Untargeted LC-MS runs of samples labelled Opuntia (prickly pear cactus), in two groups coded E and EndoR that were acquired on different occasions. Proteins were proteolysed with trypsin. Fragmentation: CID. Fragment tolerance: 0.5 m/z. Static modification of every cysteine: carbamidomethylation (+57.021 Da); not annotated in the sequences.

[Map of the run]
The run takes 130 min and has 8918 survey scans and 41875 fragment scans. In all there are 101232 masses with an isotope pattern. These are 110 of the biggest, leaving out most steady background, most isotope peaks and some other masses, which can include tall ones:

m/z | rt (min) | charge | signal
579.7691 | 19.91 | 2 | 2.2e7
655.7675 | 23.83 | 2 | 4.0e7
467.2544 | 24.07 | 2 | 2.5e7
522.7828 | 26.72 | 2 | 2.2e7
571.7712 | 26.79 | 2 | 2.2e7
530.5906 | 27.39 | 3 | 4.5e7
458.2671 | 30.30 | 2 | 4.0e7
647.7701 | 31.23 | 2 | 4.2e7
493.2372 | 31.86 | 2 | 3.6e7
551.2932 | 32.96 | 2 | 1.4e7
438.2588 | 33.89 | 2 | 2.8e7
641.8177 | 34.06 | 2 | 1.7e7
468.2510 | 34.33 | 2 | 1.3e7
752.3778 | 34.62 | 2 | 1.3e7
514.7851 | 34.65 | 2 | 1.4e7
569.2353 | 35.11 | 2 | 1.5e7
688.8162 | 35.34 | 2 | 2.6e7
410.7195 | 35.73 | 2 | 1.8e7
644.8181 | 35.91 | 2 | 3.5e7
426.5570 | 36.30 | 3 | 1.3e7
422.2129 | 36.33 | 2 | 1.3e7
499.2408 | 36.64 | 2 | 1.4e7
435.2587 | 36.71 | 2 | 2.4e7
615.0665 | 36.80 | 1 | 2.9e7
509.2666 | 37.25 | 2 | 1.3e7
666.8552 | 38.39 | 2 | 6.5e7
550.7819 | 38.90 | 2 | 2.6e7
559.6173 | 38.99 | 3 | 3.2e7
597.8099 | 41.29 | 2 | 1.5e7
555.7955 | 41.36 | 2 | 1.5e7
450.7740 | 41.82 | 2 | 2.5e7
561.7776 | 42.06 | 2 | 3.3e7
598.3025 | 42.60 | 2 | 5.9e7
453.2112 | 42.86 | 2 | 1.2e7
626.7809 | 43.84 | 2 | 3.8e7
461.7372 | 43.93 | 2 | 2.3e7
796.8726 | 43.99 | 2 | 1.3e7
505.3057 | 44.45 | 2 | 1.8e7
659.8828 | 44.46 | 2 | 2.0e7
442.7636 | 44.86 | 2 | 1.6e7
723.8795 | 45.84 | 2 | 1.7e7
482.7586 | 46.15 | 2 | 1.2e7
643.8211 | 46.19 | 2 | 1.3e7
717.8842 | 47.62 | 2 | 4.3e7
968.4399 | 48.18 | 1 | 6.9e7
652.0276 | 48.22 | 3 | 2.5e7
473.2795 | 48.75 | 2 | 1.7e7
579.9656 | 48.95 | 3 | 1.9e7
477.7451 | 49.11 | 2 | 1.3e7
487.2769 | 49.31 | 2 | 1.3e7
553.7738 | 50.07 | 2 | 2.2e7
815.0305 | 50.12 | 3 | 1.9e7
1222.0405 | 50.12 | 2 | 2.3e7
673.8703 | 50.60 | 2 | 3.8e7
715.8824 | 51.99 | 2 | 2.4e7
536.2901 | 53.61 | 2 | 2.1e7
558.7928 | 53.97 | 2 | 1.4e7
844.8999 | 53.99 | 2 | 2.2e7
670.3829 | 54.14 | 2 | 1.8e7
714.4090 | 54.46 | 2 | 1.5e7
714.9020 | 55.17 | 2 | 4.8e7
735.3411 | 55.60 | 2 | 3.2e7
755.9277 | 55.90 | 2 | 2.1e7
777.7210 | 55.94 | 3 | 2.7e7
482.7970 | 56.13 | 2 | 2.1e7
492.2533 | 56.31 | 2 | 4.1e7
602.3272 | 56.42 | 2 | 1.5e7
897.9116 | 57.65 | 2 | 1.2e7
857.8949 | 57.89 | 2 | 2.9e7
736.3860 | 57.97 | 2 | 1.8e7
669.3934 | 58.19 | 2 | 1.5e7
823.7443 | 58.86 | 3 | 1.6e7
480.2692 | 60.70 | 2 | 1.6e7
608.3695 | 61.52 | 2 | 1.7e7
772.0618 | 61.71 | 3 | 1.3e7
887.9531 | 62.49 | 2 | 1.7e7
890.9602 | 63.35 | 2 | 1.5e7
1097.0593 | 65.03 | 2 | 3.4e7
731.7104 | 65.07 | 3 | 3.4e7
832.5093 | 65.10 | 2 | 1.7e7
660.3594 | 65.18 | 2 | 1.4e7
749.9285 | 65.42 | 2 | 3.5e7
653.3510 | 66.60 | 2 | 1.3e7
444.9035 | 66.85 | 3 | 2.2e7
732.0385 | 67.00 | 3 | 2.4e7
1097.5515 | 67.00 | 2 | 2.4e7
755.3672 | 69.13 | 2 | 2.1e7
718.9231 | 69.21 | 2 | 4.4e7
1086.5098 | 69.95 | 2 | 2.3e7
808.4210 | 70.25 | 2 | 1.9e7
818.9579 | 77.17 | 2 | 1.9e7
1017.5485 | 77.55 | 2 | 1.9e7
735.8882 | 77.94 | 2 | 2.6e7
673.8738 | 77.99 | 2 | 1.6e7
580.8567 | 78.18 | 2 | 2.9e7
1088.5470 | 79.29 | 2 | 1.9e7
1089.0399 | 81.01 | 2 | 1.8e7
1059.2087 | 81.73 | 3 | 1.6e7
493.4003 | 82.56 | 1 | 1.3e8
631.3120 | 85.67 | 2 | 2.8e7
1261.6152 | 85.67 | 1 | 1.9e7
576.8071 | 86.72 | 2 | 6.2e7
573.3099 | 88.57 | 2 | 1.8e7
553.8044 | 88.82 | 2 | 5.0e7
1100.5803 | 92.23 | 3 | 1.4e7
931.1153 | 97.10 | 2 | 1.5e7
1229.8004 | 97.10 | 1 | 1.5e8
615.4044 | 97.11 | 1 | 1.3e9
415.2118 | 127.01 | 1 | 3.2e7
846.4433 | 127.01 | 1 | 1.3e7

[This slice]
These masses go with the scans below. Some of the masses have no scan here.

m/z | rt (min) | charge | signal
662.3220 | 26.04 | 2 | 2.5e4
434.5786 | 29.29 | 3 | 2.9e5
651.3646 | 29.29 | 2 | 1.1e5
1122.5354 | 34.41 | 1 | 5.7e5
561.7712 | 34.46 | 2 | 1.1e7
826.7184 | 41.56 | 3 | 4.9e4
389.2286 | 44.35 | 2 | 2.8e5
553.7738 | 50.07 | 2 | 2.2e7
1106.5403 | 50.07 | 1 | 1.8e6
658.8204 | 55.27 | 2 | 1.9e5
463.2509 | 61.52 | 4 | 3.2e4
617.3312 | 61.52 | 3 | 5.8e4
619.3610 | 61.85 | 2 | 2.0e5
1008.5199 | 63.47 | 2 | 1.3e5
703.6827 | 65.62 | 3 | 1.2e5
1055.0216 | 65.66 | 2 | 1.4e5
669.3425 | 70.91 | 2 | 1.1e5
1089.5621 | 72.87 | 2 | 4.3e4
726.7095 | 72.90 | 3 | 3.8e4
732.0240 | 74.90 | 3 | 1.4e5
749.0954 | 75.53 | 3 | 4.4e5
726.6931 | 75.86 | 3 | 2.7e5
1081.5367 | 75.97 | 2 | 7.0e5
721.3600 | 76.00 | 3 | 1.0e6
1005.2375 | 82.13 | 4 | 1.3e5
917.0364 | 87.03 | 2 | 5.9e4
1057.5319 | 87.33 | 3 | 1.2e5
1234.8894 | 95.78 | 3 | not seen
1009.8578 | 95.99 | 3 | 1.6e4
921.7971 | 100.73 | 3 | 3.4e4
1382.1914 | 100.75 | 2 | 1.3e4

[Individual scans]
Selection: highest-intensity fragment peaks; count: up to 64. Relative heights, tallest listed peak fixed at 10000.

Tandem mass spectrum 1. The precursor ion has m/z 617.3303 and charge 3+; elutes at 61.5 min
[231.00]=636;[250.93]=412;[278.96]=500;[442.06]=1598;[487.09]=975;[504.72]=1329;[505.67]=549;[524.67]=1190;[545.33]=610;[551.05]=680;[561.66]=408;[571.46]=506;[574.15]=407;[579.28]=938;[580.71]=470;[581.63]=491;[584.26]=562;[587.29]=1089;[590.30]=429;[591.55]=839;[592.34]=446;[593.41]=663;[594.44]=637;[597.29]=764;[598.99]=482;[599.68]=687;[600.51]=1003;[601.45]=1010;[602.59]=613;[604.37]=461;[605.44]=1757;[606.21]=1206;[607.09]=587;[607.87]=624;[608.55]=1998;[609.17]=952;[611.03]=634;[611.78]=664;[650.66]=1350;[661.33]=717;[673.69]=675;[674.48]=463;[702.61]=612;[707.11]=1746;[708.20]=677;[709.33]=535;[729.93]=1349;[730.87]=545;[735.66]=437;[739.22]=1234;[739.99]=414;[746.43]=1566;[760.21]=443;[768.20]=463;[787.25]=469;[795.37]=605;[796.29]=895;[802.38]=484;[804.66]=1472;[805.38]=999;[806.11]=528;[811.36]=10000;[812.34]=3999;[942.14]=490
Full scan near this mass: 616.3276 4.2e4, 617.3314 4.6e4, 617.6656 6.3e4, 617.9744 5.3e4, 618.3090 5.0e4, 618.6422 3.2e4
Match: DYIHVVDLADGHIAALK (0.90)
Annotation: [(729.93, "y14^2+"), (504.72, "y10^2+ or b9-H2O^2+"), (524.67, "y15^3+"), (487.09, "y14^3+"), (579.28, "y16^3+"), (796.29, "b15^2+"), (661.33, "y13^2+"), (571.46, "b10^2+"), (278.96, "b2")]

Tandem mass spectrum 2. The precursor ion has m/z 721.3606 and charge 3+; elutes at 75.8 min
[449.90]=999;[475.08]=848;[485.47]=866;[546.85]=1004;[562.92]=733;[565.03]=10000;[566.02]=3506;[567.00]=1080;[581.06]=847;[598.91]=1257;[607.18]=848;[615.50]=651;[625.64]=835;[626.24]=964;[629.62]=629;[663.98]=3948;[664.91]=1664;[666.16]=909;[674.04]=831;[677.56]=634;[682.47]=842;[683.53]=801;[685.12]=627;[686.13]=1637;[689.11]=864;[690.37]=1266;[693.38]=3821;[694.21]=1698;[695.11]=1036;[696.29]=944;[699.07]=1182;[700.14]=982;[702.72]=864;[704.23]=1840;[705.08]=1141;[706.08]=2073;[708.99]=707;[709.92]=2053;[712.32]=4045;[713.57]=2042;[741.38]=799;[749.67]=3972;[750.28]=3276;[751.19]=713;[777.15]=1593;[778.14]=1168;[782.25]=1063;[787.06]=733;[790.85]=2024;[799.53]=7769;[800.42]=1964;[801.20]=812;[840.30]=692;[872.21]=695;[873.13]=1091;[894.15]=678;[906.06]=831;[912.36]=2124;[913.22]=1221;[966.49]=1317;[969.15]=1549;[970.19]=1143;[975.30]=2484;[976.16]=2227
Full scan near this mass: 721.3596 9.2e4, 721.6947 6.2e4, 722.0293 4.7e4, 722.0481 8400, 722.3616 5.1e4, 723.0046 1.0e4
Match: IVTGDLISLSEQELVDCDR (0.99)
Annotation: [(565.03, "y4"), (799.53, "b15^2+"), (712.32, "b7"), (749.67, "b14^2+"), (663.98, "y5"), (693.38, "b13^2+"), (566.02, "y4 isotope"), (975.30, "y17^2+"), (912.36, "b9"), (664.91, "y5 isotope"), (777.15, "y6"), (913.22, "b9 isotope"), (782.25, "y13^2+"), (449.90, "y3"), (682.47, "y11^2+"), (625.64, "y10^2+"), (906.06, "y7")]

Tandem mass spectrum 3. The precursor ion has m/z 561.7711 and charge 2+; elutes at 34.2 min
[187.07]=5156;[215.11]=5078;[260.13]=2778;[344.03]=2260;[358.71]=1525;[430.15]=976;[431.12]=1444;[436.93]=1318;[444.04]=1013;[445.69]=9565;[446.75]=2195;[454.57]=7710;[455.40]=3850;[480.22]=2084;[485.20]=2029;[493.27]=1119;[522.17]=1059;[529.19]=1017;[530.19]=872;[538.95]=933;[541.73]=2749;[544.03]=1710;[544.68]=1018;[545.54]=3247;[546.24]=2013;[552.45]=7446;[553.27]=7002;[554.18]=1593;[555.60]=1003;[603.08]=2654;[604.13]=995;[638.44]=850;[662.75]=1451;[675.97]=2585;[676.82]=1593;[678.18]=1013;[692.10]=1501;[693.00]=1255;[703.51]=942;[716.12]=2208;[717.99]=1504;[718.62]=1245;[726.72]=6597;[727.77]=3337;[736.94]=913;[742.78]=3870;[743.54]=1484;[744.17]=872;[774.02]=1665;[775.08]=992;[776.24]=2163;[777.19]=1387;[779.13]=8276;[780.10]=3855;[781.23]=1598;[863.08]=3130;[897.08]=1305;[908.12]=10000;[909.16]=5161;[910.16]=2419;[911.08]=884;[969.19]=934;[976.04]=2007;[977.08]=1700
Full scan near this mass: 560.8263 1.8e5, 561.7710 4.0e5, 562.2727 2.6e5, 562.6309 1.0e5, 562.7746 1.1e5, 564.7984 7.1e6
Match: DVESDM[Oxidation]GILK (0.99)
Annotation: [(908.12, "y8"), (779.13, "y7"), (454.57, "y8^2+"), (552.45, "precursor-H2O^2+"), (909.16, "y8 isotope"), (187.07, "a2"), (215.11, "b2"), (780.10, "y7 isotope"), (863.08, "b8"), (260.13, "y2"), (344.03, "b3"), (546.24, "b5"), (692.10, "y6"), (431.12, "b4"), (430.15, "y4")]

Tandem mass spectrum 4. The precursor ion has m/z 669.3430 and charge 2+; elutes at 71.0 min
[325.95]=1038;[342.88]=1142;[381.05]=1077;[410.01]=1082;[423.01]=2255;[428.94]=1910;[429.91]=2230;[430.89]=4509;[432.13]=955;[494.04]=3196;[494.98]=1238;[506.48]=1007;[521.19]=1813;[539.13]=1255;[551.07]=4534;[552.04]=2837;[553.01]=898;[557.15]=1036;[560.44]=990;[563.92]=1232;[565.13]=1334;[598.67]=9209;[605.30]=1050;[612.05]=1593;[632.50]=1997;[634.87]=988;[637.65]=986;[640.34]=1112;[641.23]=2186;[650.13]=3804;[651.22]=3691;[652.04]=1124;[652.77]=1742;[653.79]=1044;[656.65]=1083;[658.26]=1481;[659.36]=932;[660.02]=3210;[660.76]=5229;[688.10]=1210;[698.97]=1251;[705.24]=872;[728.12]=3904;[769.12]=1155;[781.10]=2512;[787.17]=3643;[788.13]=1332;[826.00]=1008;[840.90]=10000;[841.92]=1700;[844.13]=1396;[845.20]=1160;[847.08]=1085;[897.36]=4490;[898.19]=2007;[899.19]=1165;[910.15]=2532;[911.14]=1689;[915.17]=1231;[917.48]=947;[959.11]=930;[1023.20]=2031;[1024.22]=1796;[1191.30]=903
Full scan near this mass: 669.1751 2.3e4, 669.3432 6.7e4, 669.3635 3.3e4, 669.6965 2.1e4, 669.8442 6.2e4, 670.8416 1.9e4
Match: GASVLEMVGAFEK (0.99)
Annotation: [(551.07, "y5"), (650.13, "y6"), (787.17, "b8"), (660.02, "precursor-H2O^2+"), (494.04, "y4"), (910.15, "y8"), (781.10, "y7"), (423.01, "y3"), (1023.20, "y9"), (911.14, "y8 isotope"), (844.13, "b9"), (788.13, "b8 isotope"), (539.13, "b6-H2O"), (494.98, "y4 isotope"), (915.17, "b10"), (688.10, "b7"), (769.12, "b8-H2O"), (410.01, "b5-H2O"), (605.30, "y11^2+"), (557.15, "b6"), (1191.30, "b12")]

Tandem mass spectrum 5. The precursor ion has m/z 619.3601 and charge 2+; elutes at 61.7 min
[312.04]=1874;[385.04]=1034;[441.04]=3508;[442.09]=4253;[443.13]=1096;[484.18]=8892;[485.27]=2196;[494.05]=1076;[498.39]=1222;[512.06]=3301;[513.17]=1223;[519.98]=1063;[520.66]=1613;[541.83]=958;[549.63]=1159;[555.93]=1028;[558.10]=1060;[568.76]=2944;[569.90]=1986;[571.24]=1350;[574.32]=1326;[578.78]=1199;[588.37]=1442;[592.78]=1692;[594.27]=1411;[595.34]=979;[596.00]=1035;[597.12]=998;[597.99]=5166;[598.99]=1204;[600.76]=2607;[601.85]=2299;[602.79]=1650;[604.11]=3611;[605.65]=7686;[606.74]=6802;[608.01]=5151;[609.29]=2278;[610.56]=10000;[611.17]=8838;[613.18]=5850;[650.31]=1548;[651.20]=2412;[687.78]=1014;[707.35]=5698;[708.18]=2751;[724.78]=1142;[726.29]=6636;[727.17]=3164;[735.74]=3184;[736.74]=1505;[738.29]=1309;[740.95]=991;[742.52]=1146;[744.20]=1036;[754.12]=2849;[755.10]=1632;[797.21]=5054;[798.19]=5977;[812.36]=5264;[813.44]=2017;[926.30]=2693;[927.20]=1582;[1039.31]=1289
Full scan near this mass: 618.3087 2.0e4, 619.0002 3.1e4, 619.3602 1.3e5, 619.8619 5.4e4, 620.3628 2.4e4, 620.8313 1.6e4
Match: TPLEALEPVLR (0.99)
Annotation: [(610.56, "precursor-H2O^2+"), (484.18, "y4"), (611.17, "precursor-NH3^2+"), (726.29, "y6"), (613.18, "y5"), (797.21, "y7"), (441.04, "b4"), (512.06, "b5"), (727.17, "y6 isotope"), (568.76, "y10^2+"), (754.12, "b7"), (926.30, "y8"), (485.27, "y4 isotope"), (312.04, "b3"), (755.10, "b7 isotope"), (927.20, "y8 isotope"), (1039.31, "y9"), (513.17, "b5 isotope"), (494.05, "b5-H2O")]

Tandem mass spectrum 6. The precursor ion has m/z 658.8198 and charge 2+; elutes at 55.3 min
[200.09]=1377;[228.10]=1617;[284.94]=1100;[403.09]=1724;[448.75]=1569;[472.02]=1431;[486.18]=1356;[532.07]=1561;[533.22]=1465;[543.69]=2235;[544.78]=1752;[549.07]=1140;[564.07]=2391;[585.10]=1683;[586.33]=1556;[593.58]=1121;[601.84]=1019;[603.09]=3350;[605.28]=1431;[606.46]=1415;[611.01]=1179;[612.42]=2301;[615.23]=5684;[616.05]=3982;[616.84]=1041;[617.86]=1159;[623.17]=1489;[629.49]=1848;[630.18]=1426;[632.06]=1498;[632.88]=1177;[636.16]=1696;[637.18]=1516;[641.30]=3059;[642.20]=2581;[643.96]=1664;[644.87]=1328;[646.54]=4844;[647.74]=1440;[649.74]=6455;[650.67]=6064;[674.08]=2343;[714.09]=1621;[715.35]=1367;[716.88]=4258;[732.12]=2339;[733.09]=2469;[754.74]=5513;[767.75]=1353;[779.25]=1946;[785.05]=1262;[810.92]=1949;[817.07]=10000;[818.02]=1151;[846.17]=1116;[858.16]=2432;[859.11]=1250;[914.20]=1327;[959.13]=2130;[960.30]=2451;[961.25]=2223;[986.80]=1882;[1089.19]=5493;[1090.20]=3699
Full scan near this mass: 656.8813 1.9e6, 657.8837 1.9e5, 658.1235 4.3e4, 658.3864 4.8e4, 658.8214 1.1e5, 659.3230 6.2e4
Match: NIDELEAELDR (0.99)
Annotation: [(649.74, "precursor-H2O^2+"), (1089.19, "y9"), (1090.20, "y9 isotope"), (603.09, "y5"), (732.12, "y6"), (403.09, "y3"), (585.10, "b5"), (714.09, "b6"), (228.10, "b2"), (532.07, "y4"), (472.02, "b4"), (200.09, "a2"), (914.20, "b8"), (785.05, "b7"), (601.84, "y10^2+")]

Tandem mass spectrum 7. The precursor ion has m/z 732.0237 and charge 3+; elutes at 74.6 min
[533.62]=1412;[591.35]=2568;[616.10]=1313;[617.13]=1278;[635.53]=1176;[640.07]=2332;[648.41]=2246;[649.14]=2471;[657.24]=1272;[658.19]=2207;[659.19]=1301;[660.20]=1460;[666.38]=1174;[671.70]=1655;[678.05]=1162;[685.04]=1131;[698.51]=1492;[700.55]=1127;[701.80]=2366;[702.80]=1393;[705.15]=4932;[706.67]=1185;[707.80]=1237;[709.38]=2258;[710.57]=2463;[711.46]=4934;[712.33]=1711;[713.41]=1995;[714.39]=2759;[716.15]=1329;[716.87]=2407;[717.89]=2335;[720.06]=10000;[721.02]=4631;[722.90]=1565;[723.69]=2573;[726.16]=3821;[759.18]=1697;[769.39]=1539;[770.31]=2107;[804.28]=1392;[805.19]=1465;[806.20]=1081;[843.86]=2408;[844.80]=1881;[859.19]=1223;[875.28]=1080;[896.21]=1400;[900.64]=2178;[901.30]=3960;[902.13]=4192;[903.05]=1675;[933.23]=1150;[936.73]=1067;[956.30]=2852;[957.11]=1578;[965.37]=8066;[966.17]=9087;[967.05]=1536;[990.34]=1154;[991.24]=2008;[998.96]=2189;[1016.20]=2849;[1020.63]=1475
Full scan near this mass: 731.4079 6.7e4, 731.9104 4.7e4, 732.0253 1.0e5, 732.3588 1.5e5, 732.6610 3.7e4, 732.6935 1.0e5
Match: YTEDM[Oxidation]ELDDAVHTAILTLK (0.99)
Annotation: [(965.37, "y17^2+"), (705.15, "y13^2+"), (901.30, "y16^2+"), (726.16, "precursor-H2O^3+"), (1016.20, "y18^2+"), (591.35, "y11^2+ or b10-H2O^2+"), (649.14, "y12^2+")]

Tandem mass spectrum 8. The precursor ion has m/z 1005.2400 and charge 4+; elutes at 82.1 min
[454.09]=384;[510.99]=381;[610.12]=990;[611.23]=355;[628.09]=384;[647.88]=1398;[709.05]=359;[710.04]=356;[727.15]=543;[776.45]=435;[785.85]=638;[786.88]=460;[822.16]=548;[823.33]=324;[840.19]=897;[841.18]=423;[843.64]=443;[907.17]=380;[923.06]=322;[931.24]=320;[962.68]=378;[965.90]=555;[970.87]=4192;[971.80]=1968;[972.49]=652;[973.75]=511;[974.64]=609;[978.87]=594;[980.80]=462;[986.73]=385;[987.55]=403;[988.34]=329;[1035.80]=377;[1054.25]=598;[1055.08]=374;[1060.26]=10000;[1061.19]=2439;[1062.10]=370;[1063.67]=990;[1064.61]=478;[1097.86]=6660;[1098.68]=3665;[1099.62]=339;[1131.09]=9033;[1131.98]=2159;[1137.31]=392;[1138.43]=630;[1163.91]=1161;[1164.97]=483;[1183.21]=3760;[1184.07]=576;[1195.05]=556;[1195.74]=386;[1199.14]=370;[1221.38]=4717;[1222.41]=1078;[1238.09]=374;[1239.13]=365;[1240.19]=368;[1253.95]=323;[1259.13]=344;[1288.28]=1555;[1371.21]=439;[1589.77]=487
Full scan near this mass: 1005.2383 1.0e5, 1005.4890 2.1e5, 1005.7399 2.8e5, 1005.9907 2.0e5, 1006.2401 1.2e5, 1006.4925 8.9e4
Match: GVSIDGVVLPYETGEIDFGEPGTN[Deamidated]GQHSFYQLIHQGR (0.75)
Annotation: [(1060.26, "y28^3+"), (1131.09, "y30^3+"), (1097.86, "y29^3+"), (1221.38, "y33^3+"), (970.87, "y17^2+"), (1183.21, "y32^3+"), (1288.28, "y35^3+"), (1163.91, "y31^3+"), (610.12, "y5 or b7-H2O"), (1063.67, "y19^2+"), (840.19, "b9"), (1195.05, "y21^2+"), (1589.77, "y28^2+"), (841.18, "b9 isotope")]

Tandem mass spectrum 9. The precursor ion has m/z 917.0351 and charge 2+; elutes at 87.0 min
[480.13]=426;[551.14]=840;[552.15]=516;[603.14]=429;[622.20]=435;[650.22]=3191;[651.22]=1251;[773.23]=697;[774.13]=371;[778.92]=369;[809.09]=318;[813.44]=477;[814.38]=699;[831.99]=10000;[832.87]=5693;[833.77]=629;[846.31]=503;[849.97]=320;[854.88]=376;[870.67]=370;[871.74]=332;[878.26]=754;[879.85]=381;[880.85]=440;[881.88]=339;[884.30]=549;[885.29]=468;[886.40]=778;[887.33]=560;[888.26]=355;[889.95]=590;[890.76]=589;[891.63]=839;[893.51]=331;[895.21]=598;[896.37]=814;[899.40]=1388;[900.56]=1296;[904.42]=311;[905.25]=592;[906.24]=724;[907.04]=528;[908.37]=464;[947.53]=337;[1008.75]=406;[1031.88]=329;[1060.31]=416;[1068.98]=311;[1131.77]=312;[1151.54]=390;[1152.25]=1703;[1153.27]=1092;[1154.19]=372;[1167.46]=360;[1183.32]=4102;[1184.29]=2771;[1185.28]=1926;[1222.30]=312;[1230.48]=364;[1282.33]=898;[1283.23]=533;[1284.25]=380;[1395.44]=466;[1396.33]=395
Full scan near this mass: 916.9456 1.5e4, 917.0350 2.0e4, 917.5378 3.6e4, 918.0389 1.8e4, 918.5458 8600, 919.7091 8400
Match: AVPGILVPEALGLGNWVK (0.40) or AVPGIIVPEALGLGNWVK (0.20)
The I/L forms fit the peaks equally well.
Annotation (best match): [(831.99, "y16^2+"), (1183.32, "y11"), (650.22, "b7"), (1184.29, "y11 isotope"), (651.22, "b7 isotope"), (1282.33, "y12"), (551.14, "b6"), (886.40, "y8"), (773.23, "y7"), (887.33, "y8 isotope"), (1283.23, "y12 isotope"), (622.20, "a7"), (603.14, "y5"), (1060.31, "b11"), (774.13, "y7 isotope"), (1230.48, "b13"), (947.53, "b10")]

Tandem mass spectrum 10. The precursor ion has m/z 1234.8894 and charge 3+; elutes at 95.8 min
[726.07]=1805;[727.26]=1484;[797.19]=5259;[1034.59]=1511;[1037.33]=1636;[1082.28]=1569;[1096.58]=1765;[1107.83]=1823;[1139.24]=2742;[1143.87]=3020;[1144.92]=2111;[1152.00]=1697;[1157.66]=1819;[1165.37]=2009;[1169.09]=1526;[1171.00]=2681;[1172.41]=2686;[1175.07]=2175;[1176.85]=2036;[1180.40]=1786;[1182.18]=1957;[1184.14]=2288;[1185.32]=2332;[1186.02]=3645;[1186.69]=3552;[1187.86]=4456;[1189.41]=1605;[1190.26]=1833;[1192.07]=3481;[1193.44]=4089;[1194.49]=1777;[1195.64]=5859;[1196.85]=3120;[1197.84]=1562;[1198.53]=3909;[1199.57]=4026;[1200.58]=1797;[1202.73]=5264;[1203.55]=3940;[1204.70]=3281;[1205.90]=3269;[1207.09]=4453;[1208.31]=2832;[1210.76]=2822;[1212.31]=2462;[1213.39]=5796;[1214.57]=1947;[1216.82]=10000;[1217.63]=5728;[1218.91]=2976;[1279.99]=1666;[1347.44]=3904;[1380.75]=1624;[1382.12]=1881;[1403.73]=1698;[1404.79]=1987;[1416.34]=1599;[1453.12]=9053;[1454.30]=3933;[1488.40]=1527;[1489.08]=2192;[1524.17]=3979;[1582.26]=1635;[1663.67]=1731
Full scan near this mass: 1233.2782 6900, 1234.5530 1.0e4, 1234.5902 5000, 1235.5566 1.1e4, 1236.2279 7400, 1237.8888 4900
Match: EVDPSTGEAEEDGVEDEYQLEELEIVAADYMVK via the M+1 peak (0.60)
Annotation: [(1453.12, "b26^2+"), (1193.44, "y20^2+"), (1524.17, "b28^2+"), (1347.44, "b24^2+"), (1143.87, "y19^2+"), (1489.08, "b27^2+"), (1663.67, "b30^2+"), (1403.73, "b25^2+"), (1279.99, "y22^2+"), (1380.75, "y12")]

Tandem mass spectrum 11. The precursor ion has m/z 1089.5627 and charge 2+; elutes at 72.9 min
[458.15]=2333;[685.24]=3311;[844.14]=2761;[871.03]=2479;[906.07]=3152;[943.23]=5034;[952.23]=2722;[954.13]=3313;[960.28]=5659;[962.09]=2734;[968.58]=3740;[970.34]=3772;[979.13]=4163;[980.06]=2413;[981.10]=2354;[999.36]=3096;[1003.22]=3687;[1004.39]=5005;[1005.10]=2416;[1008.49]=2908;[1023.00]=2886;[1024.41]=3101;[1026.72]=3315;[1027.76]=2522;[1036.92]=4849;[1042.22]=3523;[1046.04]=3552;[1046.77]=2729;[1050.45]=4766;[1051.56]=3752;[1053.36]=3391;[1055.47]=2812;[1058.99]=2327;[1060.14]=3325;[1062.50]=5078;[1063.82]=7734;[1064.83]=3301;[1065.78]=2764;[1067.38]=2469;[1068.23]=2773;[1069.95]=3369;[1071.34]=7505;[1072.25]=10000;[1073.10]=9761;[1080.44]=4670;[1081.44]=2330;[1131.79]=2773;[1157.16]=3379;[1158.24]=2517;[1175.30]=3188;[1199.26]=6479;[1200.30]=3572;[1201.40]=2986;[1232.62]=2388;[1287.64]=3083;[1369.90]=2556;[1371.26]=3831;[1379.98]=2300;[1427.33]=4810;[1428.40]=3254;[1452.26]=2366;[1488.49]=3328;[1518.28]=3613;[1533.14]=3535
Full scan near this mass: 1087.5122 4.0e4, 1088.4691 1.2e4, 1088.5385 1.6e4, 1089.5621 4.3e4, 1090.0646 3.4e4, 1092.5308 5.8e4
Match: IQFNTFGGNPVCSAGGLAVLR (0.90)
Annotation: [(1199.26, "y12"), (1427.33, "y15"), (1080.44, "precursor-H2O^2+"), (979.13, "b9"), (1003.22, "y10"), (1200.30, "y12 isotope"), (685.24, "y7"), (1428.40, "y15 isotope"), (1175.30, "b11"), (962.09, "b9-NH3"), (980.06, "b9 isotope"), (458.15, "y4")]

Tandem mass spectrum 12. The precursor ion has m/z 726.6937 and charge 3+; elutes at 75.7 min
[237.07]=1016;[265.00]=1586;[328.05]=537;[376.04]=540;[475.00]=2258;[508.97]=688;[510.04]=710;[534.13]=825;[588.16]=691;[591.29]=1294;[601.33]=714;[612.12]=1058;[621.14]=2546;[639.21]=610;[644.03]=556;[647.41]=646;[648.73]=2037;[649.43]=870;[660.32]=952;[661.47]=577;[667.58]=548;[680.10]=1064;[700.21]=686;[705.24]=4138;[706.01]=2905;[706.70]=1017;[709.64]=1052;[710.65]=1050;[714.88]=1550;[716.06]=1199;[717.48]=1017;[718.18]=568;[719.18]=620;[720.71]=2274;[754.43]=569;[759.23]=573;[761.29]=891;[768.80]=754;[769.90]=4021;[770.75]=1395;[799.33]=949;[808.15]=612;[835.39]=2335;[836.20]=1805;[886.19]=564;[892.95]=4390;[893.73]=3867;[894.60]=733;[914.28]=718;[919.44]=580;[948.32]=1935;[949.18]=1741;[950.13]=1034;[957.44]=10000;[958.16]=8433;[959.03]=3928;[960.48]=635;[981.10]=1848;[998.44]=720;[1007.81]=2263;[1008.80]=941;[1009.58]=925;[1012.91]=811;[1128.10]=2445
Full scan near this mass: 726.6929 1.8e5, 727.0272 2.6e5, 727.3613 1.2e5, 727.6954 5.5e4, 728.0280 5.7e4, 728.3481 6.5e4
Against scan 7, this peptide measures about 15.99 Da lighter. The peaks in common include scan 7's y12^2+ and y13^2+. Moved by the same mass, divided by the ion's charge: scan 7's y16^2+ to 892.95, y17^2+ to 957.44.
Match: YTEDMELDDAVHTAILTLK (0.99)
Annotation: [(957.44, "y17^2+"), (892.95, "y16^2+"), (705.24, "y13^2+"), (769.90, "y14^2+"), (835.39, "y15^2+"), (720.71, "precursor-H2O^3+"), (1007.81, "y18^2+ or b18-H2O^2+"), (648.73, "y12^2+"), (265.00, "b2"), (591.29, "y11^2+"), (237.07, "a2"), (534.13, "y10^2+")]

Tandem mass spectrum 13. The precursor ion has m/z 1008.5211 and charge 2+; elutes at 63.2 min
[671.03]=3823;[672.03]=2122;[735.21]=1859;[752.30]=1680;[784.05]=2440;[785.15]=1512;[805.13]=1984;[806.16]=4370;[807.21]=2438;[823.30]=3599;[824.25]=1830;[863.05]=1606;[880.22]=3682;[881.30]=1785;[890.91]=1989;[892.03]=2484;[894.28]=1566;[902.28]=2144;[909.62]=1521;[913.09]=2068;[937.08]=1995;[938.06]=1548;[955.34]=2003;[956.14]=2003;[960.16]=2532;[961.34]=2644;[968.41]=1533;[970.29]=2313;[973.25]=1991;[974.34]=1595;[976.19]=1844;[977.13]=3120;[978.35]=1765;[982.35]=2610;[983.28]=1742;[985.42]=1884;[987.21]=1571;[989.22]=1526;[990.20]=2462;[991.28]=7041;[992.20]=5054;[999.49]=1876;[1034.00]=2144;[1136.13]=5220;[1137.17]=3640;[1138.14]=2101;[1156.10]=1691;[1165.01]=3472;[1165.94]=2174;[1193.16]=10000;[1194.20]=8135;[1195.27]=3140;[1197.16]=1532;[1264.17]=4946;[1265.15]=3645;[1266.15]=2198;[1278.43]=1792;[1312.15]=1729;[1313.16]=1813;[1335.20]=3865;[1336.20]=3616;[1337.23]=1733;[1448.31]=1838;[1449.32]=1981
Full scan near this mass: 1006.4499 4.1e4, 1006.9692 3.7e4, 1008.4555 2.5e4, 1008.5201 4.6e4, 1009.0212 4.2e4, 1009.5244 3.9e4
Match: unknown

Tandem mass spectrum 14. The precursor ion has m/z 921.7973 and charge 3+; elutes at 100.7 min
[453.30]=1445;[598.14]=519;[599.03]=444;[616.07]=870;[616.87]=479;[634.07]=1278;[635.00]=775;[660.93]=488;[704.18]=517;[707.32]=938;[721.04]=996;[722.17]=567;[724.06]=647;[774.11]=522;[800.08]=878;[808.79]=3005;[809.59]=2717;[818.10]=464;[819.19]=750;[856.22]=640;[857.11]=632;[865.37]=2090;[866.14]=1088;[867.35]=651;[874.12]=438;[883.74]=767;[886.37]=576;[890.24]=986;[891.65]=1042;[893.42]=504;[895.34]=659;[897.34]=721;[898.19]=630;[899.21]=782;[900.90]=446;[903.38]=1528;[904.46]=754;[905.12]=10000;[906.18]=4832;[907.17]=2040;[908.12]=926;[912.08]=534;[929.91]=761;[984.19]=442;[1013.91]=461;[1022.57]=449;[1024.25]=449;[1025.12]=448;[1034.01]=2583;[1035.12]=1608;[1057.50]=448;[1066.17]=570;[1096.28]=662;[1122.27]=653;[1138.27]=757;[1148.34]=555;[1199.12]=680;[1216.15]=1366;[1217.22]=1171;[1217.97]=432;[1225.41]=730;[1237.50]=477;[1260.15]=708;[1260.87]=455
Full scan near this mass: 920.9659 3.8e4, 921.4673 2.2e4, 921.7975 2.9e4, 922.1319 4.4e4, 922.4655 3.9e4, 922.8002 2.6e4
Match: NFGTTISPWIVTLDALEPFACDAPK (0.90)
Annotation: [(905.12, "y8"), (906.18, "y8 isotope"), (808.79, "b15^2+"), (1034.01, "y9"), (865.37, "b16^2+"), (1035.12, "y9 isotope"), (453.30, "y8^2+"), (1216.15, "b22-H2O^2+ or b11"), (634.07, "b6"), (721.04, "b7"), (800.08, "b8-H2O or b15-H2O^2+"), (616.07, "b6-H2O"), (722.17, "b7 isotope"), (774.11, "y14^2+"), (660.93, "y6"), (818.10, "b8")]

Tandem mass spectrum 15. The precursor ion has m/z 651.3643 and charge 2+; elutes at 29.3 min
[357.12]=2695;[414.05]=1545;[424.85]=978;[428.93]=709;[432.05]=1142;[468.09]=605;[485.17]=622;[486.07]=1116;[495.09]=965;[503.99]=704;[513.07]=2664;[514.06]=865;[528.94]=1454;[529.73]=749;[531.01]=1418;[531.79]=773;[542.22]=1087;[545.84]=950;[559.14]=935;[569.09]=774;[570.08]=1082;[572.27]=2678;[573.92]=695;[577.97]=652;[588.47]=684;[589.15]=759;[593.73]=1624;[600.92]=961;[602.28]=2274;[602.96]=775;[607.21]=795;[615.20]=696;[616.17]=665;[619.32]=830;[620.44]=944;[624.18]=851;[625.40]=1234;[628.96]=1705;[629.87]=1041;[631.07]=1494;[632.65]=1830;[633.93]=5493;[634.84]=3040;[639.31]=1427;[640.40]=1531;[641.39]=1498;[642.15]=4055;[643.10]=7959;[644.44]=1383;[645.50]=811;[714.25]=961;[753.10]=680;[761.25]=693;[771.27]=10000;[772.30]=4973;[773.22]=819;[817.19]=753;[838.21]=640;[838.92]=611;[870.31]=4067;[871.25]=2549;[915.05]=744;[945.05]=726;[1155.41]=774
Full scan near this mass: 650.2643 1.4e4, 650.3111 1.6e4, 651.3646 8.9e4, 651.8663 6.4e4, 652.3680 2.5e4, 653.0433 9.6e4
Match: TGSWVGATGKPLK (0.99)
Annotation: [(771.27, "y8"), (643.10, "y6"), (772.30, "y8 isotope"), (870.31, "y9"), (642.15, "precursor-H2O^2+"), (357.12, "y3"), (572.27, "y11^2+"), (513.07, "b5-H2O"), (871.25, "y9 isotope"), (414.05, "b4-H2O"), (528.94, "y10^2+"), (531.01, "b5"), (432.05, "b4"), (542.22, "y5"), (570.08, "b6-H2O"), (600.92, "y12^2+"), (714.25, "y7"), (514.06, "b5-H2O isotope"), (1155.41, "b12"), (817.19, "b9"), (485.17, "y4"), (468.09, "y4-NH3")]

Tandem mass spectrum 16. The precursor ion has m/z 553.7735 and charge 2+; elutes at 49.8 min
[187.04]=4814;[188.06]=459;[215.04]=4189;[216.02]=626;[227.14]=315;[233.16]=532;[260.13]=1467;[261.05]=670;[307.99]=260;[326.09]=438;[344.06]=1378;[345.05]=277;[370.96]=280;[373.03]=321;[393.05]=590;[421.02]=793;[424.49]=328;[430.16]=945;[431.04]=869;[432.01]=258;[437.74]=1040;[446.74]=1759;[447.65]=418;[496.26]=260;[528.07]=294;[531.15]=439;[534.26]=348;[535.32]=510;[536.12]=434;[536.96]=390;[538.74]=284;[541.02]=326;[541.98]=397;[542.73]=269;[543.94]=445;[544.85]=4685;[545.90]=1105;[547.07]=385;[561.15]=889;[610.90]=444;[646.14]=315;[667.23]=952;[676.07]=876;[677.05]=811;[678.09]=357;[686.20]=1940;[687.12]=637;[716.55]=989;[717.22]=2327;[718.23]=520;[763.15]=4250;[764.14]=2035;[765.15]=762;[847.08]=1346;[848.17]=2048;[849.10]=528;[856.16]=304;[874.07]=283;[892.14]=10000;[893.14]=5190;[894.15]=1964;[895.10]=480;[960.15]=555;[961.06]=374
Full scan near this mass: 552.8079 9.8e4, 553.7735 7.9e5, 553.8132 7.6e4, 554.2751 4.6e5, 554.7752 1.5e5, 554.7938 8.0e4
Against scan 3, this peptide measures about 16.00 Da lighter. The peaks in common include that scan's b2, b3, y2 and y4. Moved by the same mass, divided by the ion's charge: scan 3's b8 to 847.08, y6 to 676.07, y7 to 763.15, y8 to 892.14, y8^2+ to 446.74.
Match: DVESDMGILK (0.99)
Annotation: [(892.14, "y8"), (893.14, "y8 isotope"), (187.04, "a2"), (544.85, "precursor-H2O^2+"), (763.15, "y7"), (215.04, "b2"), (764.14, "y7 isotope"), (446.74, "y8^2+"), (260.13, "y2"), (344.06, "b3"), (847.08, "b8"), (437.74, "y8-H2O^2+"), (430.16, "y4"), (561.15, "y5"), (676.07, "y6"), (960.15, "b9"), (326.09, "b3-H2O"), (961.06, "b9 isotope"), (373.03, "y3"), (528.07, "b5-H2O")]

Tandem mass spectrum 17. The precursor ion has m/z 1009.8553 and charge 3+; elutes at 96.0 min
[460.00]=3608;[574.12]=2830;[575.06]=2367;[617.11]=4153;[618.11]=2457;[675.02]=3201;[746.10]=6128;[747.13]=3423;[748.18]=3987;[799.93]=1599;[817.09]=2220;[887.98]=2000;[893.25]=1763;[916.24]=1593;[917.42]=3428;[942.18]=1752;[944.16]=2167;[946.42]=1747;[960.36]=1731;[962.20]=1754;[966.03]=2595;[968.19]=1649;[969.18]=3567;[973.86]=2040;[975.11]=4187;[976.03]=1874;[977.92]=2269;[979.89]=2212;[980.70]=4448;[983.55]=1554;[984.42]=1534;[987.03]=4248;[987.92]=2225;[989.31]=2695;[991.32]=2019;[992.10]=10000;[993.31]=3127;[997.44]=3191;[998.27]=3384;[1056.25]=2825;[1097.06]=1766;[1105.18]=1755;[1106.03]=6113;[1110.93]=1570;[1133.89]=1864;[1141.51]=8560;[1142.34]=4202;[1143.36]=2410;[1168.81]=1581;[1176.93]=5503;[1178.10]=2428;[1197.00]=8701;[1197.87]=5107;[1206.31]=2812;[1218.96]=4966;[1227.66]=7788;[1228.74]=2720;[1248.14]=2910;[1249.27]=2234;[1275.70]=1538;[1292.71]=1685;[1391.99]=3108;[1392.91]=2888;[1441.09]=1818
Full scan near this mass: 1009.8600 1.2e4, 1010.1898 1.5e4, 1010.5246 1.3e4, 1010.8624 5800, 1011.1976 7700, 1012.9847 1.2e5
Match: FLQLDPSSPGSLGIAISEAVEVAATNPDTK (0.90)
Annotation: [(992.10, "b20^2+"), (1141.51, "b23^2+"), (1227.66, "b25^2+"), (746.10, "y7"), (1106.03, "b22^2+"), (1176.93, "b24^2+"), (617.11, "b5"), (460.00, "y4"), (747.13, "y7 isotope"), (675.02, "y6"), (574.12, "y5"), (1056.25, "b21^2+"), (1206.31, "y25^2+"), (817.09, "y8"), (1441.09, "b29^2+ or y29^2+"), (1097.06, "b22-H2O^2+"), (893.25, "y18^2+"), (942.18, "b19^2+"), (968.19, "b9-NH3"), (916.24, "y9"), (1275.70, "b26-H2O^2+")]

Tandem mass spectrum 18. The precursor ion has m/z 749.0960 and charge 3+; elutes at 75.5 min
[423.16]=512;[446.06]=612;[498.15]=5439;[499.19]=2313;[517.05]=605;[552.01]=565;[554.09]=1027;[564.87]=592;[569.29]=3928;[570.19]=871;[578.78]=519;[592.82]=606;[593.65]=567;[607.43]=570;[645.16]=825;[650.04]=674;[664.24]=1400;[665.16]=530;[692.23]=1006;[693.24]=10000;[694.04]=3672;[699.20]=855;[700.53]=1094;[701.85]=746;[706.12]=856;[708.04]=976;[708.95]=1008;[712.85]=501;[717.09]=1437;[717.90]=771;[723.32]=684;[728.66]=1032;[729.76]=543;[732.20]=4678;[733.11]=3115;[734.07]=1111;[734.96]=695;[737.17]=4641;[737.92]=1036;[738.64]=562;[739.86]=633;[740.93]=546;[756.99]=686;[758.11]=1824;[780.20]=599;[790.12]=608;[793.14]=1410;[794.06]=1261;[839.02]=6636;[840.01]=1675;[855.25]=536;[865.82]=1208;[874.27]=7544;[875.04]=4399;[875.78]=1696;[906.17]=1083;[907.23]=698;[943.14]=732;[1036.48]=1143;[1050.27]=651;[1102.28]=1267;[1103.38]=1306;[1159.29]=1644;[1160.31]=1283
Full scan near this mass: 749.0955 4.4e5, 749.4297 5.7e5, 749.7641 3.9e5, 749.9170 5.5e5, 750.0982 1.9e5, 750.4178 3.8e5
Match: RVPIIVTGNDFSTLYAPLIR (0.40) or RVPLIVTGNDFSTLYAPLIR (0.10)
The I/L forms fit the peaks equally well.
Annotation (best match): [(874.27, "b16^2+"), (839.02, "b15^2+"), (498.15, "y4"), (732.20, "y6"), (569.29, "y5"), (499.19, "y4 isotope"), (570.19, "y5 isotope"), (423.16, "y7^2+")]

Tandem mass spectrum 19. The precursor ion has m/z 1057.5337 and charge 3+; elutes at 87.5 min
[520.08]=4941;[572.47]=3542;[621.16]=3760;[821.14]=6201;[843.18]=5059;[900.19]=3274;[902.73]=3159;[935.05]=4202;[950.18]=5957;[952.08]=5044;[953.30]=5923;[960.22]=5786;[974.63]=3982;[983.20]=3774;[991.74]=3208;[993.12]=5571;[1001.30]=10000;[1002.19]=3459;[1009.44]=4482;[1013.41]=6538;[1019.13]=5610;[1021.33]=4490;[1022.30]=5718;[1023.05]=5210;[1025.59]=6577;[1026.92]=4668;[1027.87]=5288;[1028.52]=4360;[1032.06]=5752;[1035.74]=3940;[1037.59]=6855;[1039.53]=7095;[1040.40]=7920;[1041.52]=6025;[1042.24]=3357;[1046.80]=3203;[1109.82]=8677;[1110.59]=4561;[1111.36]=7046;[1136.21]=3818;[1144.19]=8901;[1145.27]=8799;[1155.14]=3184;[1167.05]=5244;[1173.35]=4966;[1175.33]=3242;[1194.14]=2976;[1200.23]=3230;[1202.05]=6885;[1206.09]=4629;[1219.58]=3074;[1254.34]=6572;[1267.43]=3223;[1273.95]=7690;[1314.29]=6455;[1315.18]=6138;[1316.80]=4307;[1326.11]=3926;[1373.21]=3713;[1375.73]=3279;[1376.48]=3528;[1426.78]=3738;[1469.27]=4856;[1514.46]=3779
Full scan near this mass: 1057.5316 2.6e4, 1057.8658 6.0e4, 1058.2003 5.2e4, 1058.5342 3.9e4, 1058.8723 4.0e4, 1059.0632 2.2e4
Match: DVVLNNLALSDVNLQDQIANAESLTSEER (0.90)
Annotation: [(1109.82, "y20^2+"), (1039.53, "b10"), (1111.36, "b21^2+"), (1202.05, "y22^2+"), (821.14, "y7"), (950.18, "y8"), (520.08, "y4"), (1021.33, "y9"), (1326.11, "b25^2+"), (983.20, "b18^2+"), (621.16, "y5"), (1175.33, "b22^2+"), (902.73, "y16^2+")]

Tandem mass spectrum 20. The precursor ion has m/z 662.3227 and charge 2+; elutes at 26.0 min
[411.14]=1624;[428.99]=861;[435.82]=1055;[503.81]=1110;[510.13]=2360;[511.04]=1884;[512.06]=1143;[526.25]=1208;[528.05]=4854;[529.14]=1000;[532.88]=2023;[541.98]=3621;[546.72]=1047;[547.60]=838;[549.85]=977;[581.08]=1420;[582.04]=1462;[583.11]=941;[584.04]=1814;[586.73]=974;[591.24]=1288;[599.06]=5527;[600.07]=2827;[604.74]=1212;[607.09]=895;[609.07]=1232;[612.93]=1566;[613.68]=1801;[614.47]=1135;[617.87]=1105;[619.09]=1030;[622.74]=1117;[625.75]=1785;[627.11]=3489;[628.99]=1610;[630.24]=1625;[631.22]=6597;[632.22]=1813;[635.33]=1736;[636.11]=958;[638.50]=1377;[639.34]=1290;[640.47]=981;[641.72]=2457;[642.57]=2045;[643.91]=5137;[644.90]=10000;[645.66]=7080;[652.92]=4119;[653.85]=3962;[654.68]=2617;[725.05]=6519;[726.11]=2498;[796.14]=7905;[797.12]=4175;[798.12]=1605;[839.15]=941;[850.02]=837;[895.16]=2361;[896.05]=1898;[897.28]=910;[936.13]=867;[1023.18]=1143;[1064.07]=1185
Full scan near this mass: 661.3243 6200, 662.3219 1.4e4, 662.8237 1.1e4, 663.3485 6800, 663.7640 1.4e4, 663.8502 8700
Match: SAAAQVAPYCASK (0.99)
Annotation: [(796.14, "y7"), (725.05, "y6"), (599.06, "b7"), (528.05, "b6"), (797.12, "y7 isotope"), (652.92, "precursor-H2O^2+"), (600.07, "b7 isotope"), (726.11, "y6 isotope"), (895.16, "y8"), (582.04, "b7-NH3"), (581.08, "b7-H2O"), (1023.18, "y9"), (529.14, "b6 isotope"), (428.99, "b5")]

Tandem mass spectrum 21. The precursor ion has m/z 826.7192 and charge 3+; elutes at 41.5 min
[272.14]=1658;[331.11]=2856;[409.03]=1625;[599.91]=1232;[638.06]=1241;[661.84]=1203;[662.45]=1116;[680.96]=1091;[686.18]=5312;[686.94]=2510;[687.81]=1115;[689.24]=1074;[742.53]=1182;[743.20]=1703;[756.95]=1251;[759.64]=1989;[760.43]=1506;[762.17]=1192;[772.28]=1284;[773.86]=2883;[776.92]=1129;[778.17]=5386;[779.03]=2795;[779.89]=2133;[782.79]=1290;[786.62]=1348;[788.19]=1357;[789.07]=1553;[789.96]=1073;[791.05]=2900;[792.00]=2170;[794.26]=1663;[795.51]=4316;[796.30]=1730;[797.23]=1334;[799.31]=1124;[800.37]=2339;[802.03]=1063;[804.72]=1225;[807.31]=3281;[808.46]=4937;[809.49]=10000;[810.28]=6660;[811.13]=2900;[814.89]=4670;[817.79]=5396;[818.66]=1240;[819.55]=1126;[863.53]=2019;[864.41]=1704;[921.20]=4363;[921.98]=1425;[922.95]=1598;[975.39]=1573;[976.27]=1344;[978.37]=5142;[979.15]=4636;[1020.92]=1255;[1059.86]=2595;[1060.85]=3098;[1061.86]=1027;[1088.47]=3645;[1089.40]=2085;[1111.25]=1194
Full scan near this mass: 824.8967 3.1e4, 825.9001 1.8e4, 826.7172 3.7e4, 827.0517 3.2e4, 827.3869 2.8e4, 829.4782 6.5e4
Match: GGSTGYDN[Deamidated]AVALPAGGRGDEEDLQK (0.65) or GGSTGYDNAVALPAGGRGDEEDLQ[Deamidated]K (0.20)
The fragments leave the site open.
Annotation (best match): [(778.17, "y15^2+"), (686.18, "y13^2+"), (978.37, "y19^2+"), (921.20, "y18^2+"), (1088.47, "y21^2+"), (807.31, "b9-NH3"), (773.86, "b17^2+"), (1059.86, "y20^2+"), (863.53, "y17^2+"), (638.06, "y12^2+ or b7"), (802.03, "b18^2+")]

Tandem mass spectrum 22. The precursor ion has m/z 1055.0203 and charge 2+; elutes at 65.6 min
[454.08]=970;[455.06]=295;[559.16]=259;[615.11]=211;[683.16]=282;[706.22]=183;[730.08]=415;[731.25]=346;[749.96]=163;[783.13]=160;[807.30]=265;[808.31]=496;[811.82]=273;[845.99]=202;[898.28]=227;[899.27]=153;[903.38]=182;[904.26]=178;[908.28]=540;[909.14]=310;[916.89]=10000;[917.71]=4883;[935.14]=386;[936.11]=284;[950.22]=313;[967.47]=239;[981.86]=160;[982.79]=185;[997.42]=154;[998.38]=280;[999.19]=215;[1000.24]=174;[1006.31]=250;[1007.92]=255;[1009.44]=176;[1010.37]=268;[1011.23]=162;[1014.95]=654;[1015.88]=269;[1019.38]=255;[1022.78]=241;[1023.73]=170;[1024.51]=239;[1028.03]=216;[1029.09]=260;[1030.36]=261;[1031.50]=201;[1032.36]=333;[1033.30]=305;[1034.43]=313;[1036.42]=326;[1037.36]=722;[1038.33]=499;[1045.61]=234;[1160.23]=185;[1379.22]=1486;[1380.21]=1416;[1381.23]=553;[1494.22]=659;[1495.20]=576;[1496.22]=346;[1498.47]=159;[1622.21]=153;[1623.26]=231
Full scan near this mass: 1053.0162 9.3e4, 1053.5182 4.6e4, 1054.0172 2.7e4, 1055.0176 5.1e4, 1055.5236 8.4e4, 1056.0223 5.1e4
Match: LYPIQDPTMDQTFANNLK (0.99)
Annotation: [(916.89, "y16^2+"), (1379.22, "y12"), (1380.21, "y12 isotope"), (1494.22, "y13"), (1495.20, "y13 isotope"), (730.08, "b6"), (935.14, "y8"), (936.11, "y8 isotope"), (998.38, "y17^2+"), (807.30, "y7"), (559.16, "y5"), (615.11, "b5")]

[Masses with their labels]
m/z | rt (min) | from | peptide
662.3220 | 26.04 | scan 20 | SAAAQVAPYCASK
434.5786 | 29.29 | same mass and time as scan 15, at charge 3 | TGSWVGATGKPLK
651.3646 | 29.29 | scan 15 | TGSWVGATGKPLK
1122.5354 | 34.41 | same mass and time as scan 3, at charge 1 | DVESDM[Oxidation]GILK
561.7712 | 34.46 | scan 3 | DVESDM[Oxidation]GILK
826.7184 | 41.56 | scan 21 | GGSTGYDN[Deamidated]AVALPAGGRGDEEDLQK (uncertain)
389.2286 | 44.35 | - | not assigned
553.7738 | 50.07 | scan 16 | DVESDMGILK
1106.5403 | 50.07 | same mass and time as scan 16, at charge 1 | DVESDMGILK
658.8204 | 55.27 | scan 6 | NIDELEAELDR
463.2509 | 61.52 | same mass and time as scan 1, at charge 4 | DYIHVVDLADGHIAALK
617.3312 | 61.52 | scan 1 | DYIHVVDLADGHIAALK
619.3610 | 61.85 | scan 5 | TPLEALEPVLR
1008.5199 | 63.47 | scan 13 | not assigned
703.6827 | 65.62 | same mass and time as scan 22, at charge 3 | LYPIQDPTMDQTFANNLK
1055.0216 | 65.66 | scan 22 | LYPIQDPTMDQTFANNLK
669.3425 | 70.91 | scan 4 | GASVLEMVGAFEK
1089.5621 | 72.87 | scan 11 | IQFNTFGGNPVCSAGGLAVLR
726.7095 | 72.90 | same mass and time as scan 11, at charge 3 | IQFNTFGGNPVCSAGGLAVLR
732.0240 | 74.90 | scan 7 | YTEDM[Oxidation]ELDDAVHTAILTLK
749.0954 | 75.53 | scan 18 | RVPIIVTGNDFSTLYAPLIR (only a guess)
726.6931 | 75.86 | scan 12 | YTEDMELDDAVHTAILTLK
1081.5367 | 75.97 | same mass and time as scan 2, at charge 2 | IVTGDLISLSEQELVDCDR
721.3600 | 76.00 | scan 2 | IVTGDLISLSEQELVDCDR
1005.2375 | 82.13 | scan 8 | GVSIDGVVLPYETGEIDFGEPGTN[Deamidated]GQHSFYQLIHQGR (uncertain)
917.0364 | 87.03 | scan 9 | AVPGILVPEALGLGNWVK (only a guess)
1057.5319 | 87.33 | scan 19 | DVVLNNLALSDVNLQDQIANAESLTSEER
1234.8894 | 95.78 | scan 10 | EVDPSTGEAEEDGVEDEYQLEELEIVAADYMVK via the M+1 peak (uncertain)
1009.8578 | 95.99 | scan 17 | FLQLDPSSPGSLGIAISEAVEVAATNPDTK
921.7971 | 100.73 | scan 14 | NFGTTISPWIVTLDALEPFACDAPK
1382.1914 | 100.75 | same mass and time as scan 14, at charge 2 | NFGTTISPWIVTLDALEPFACDAPK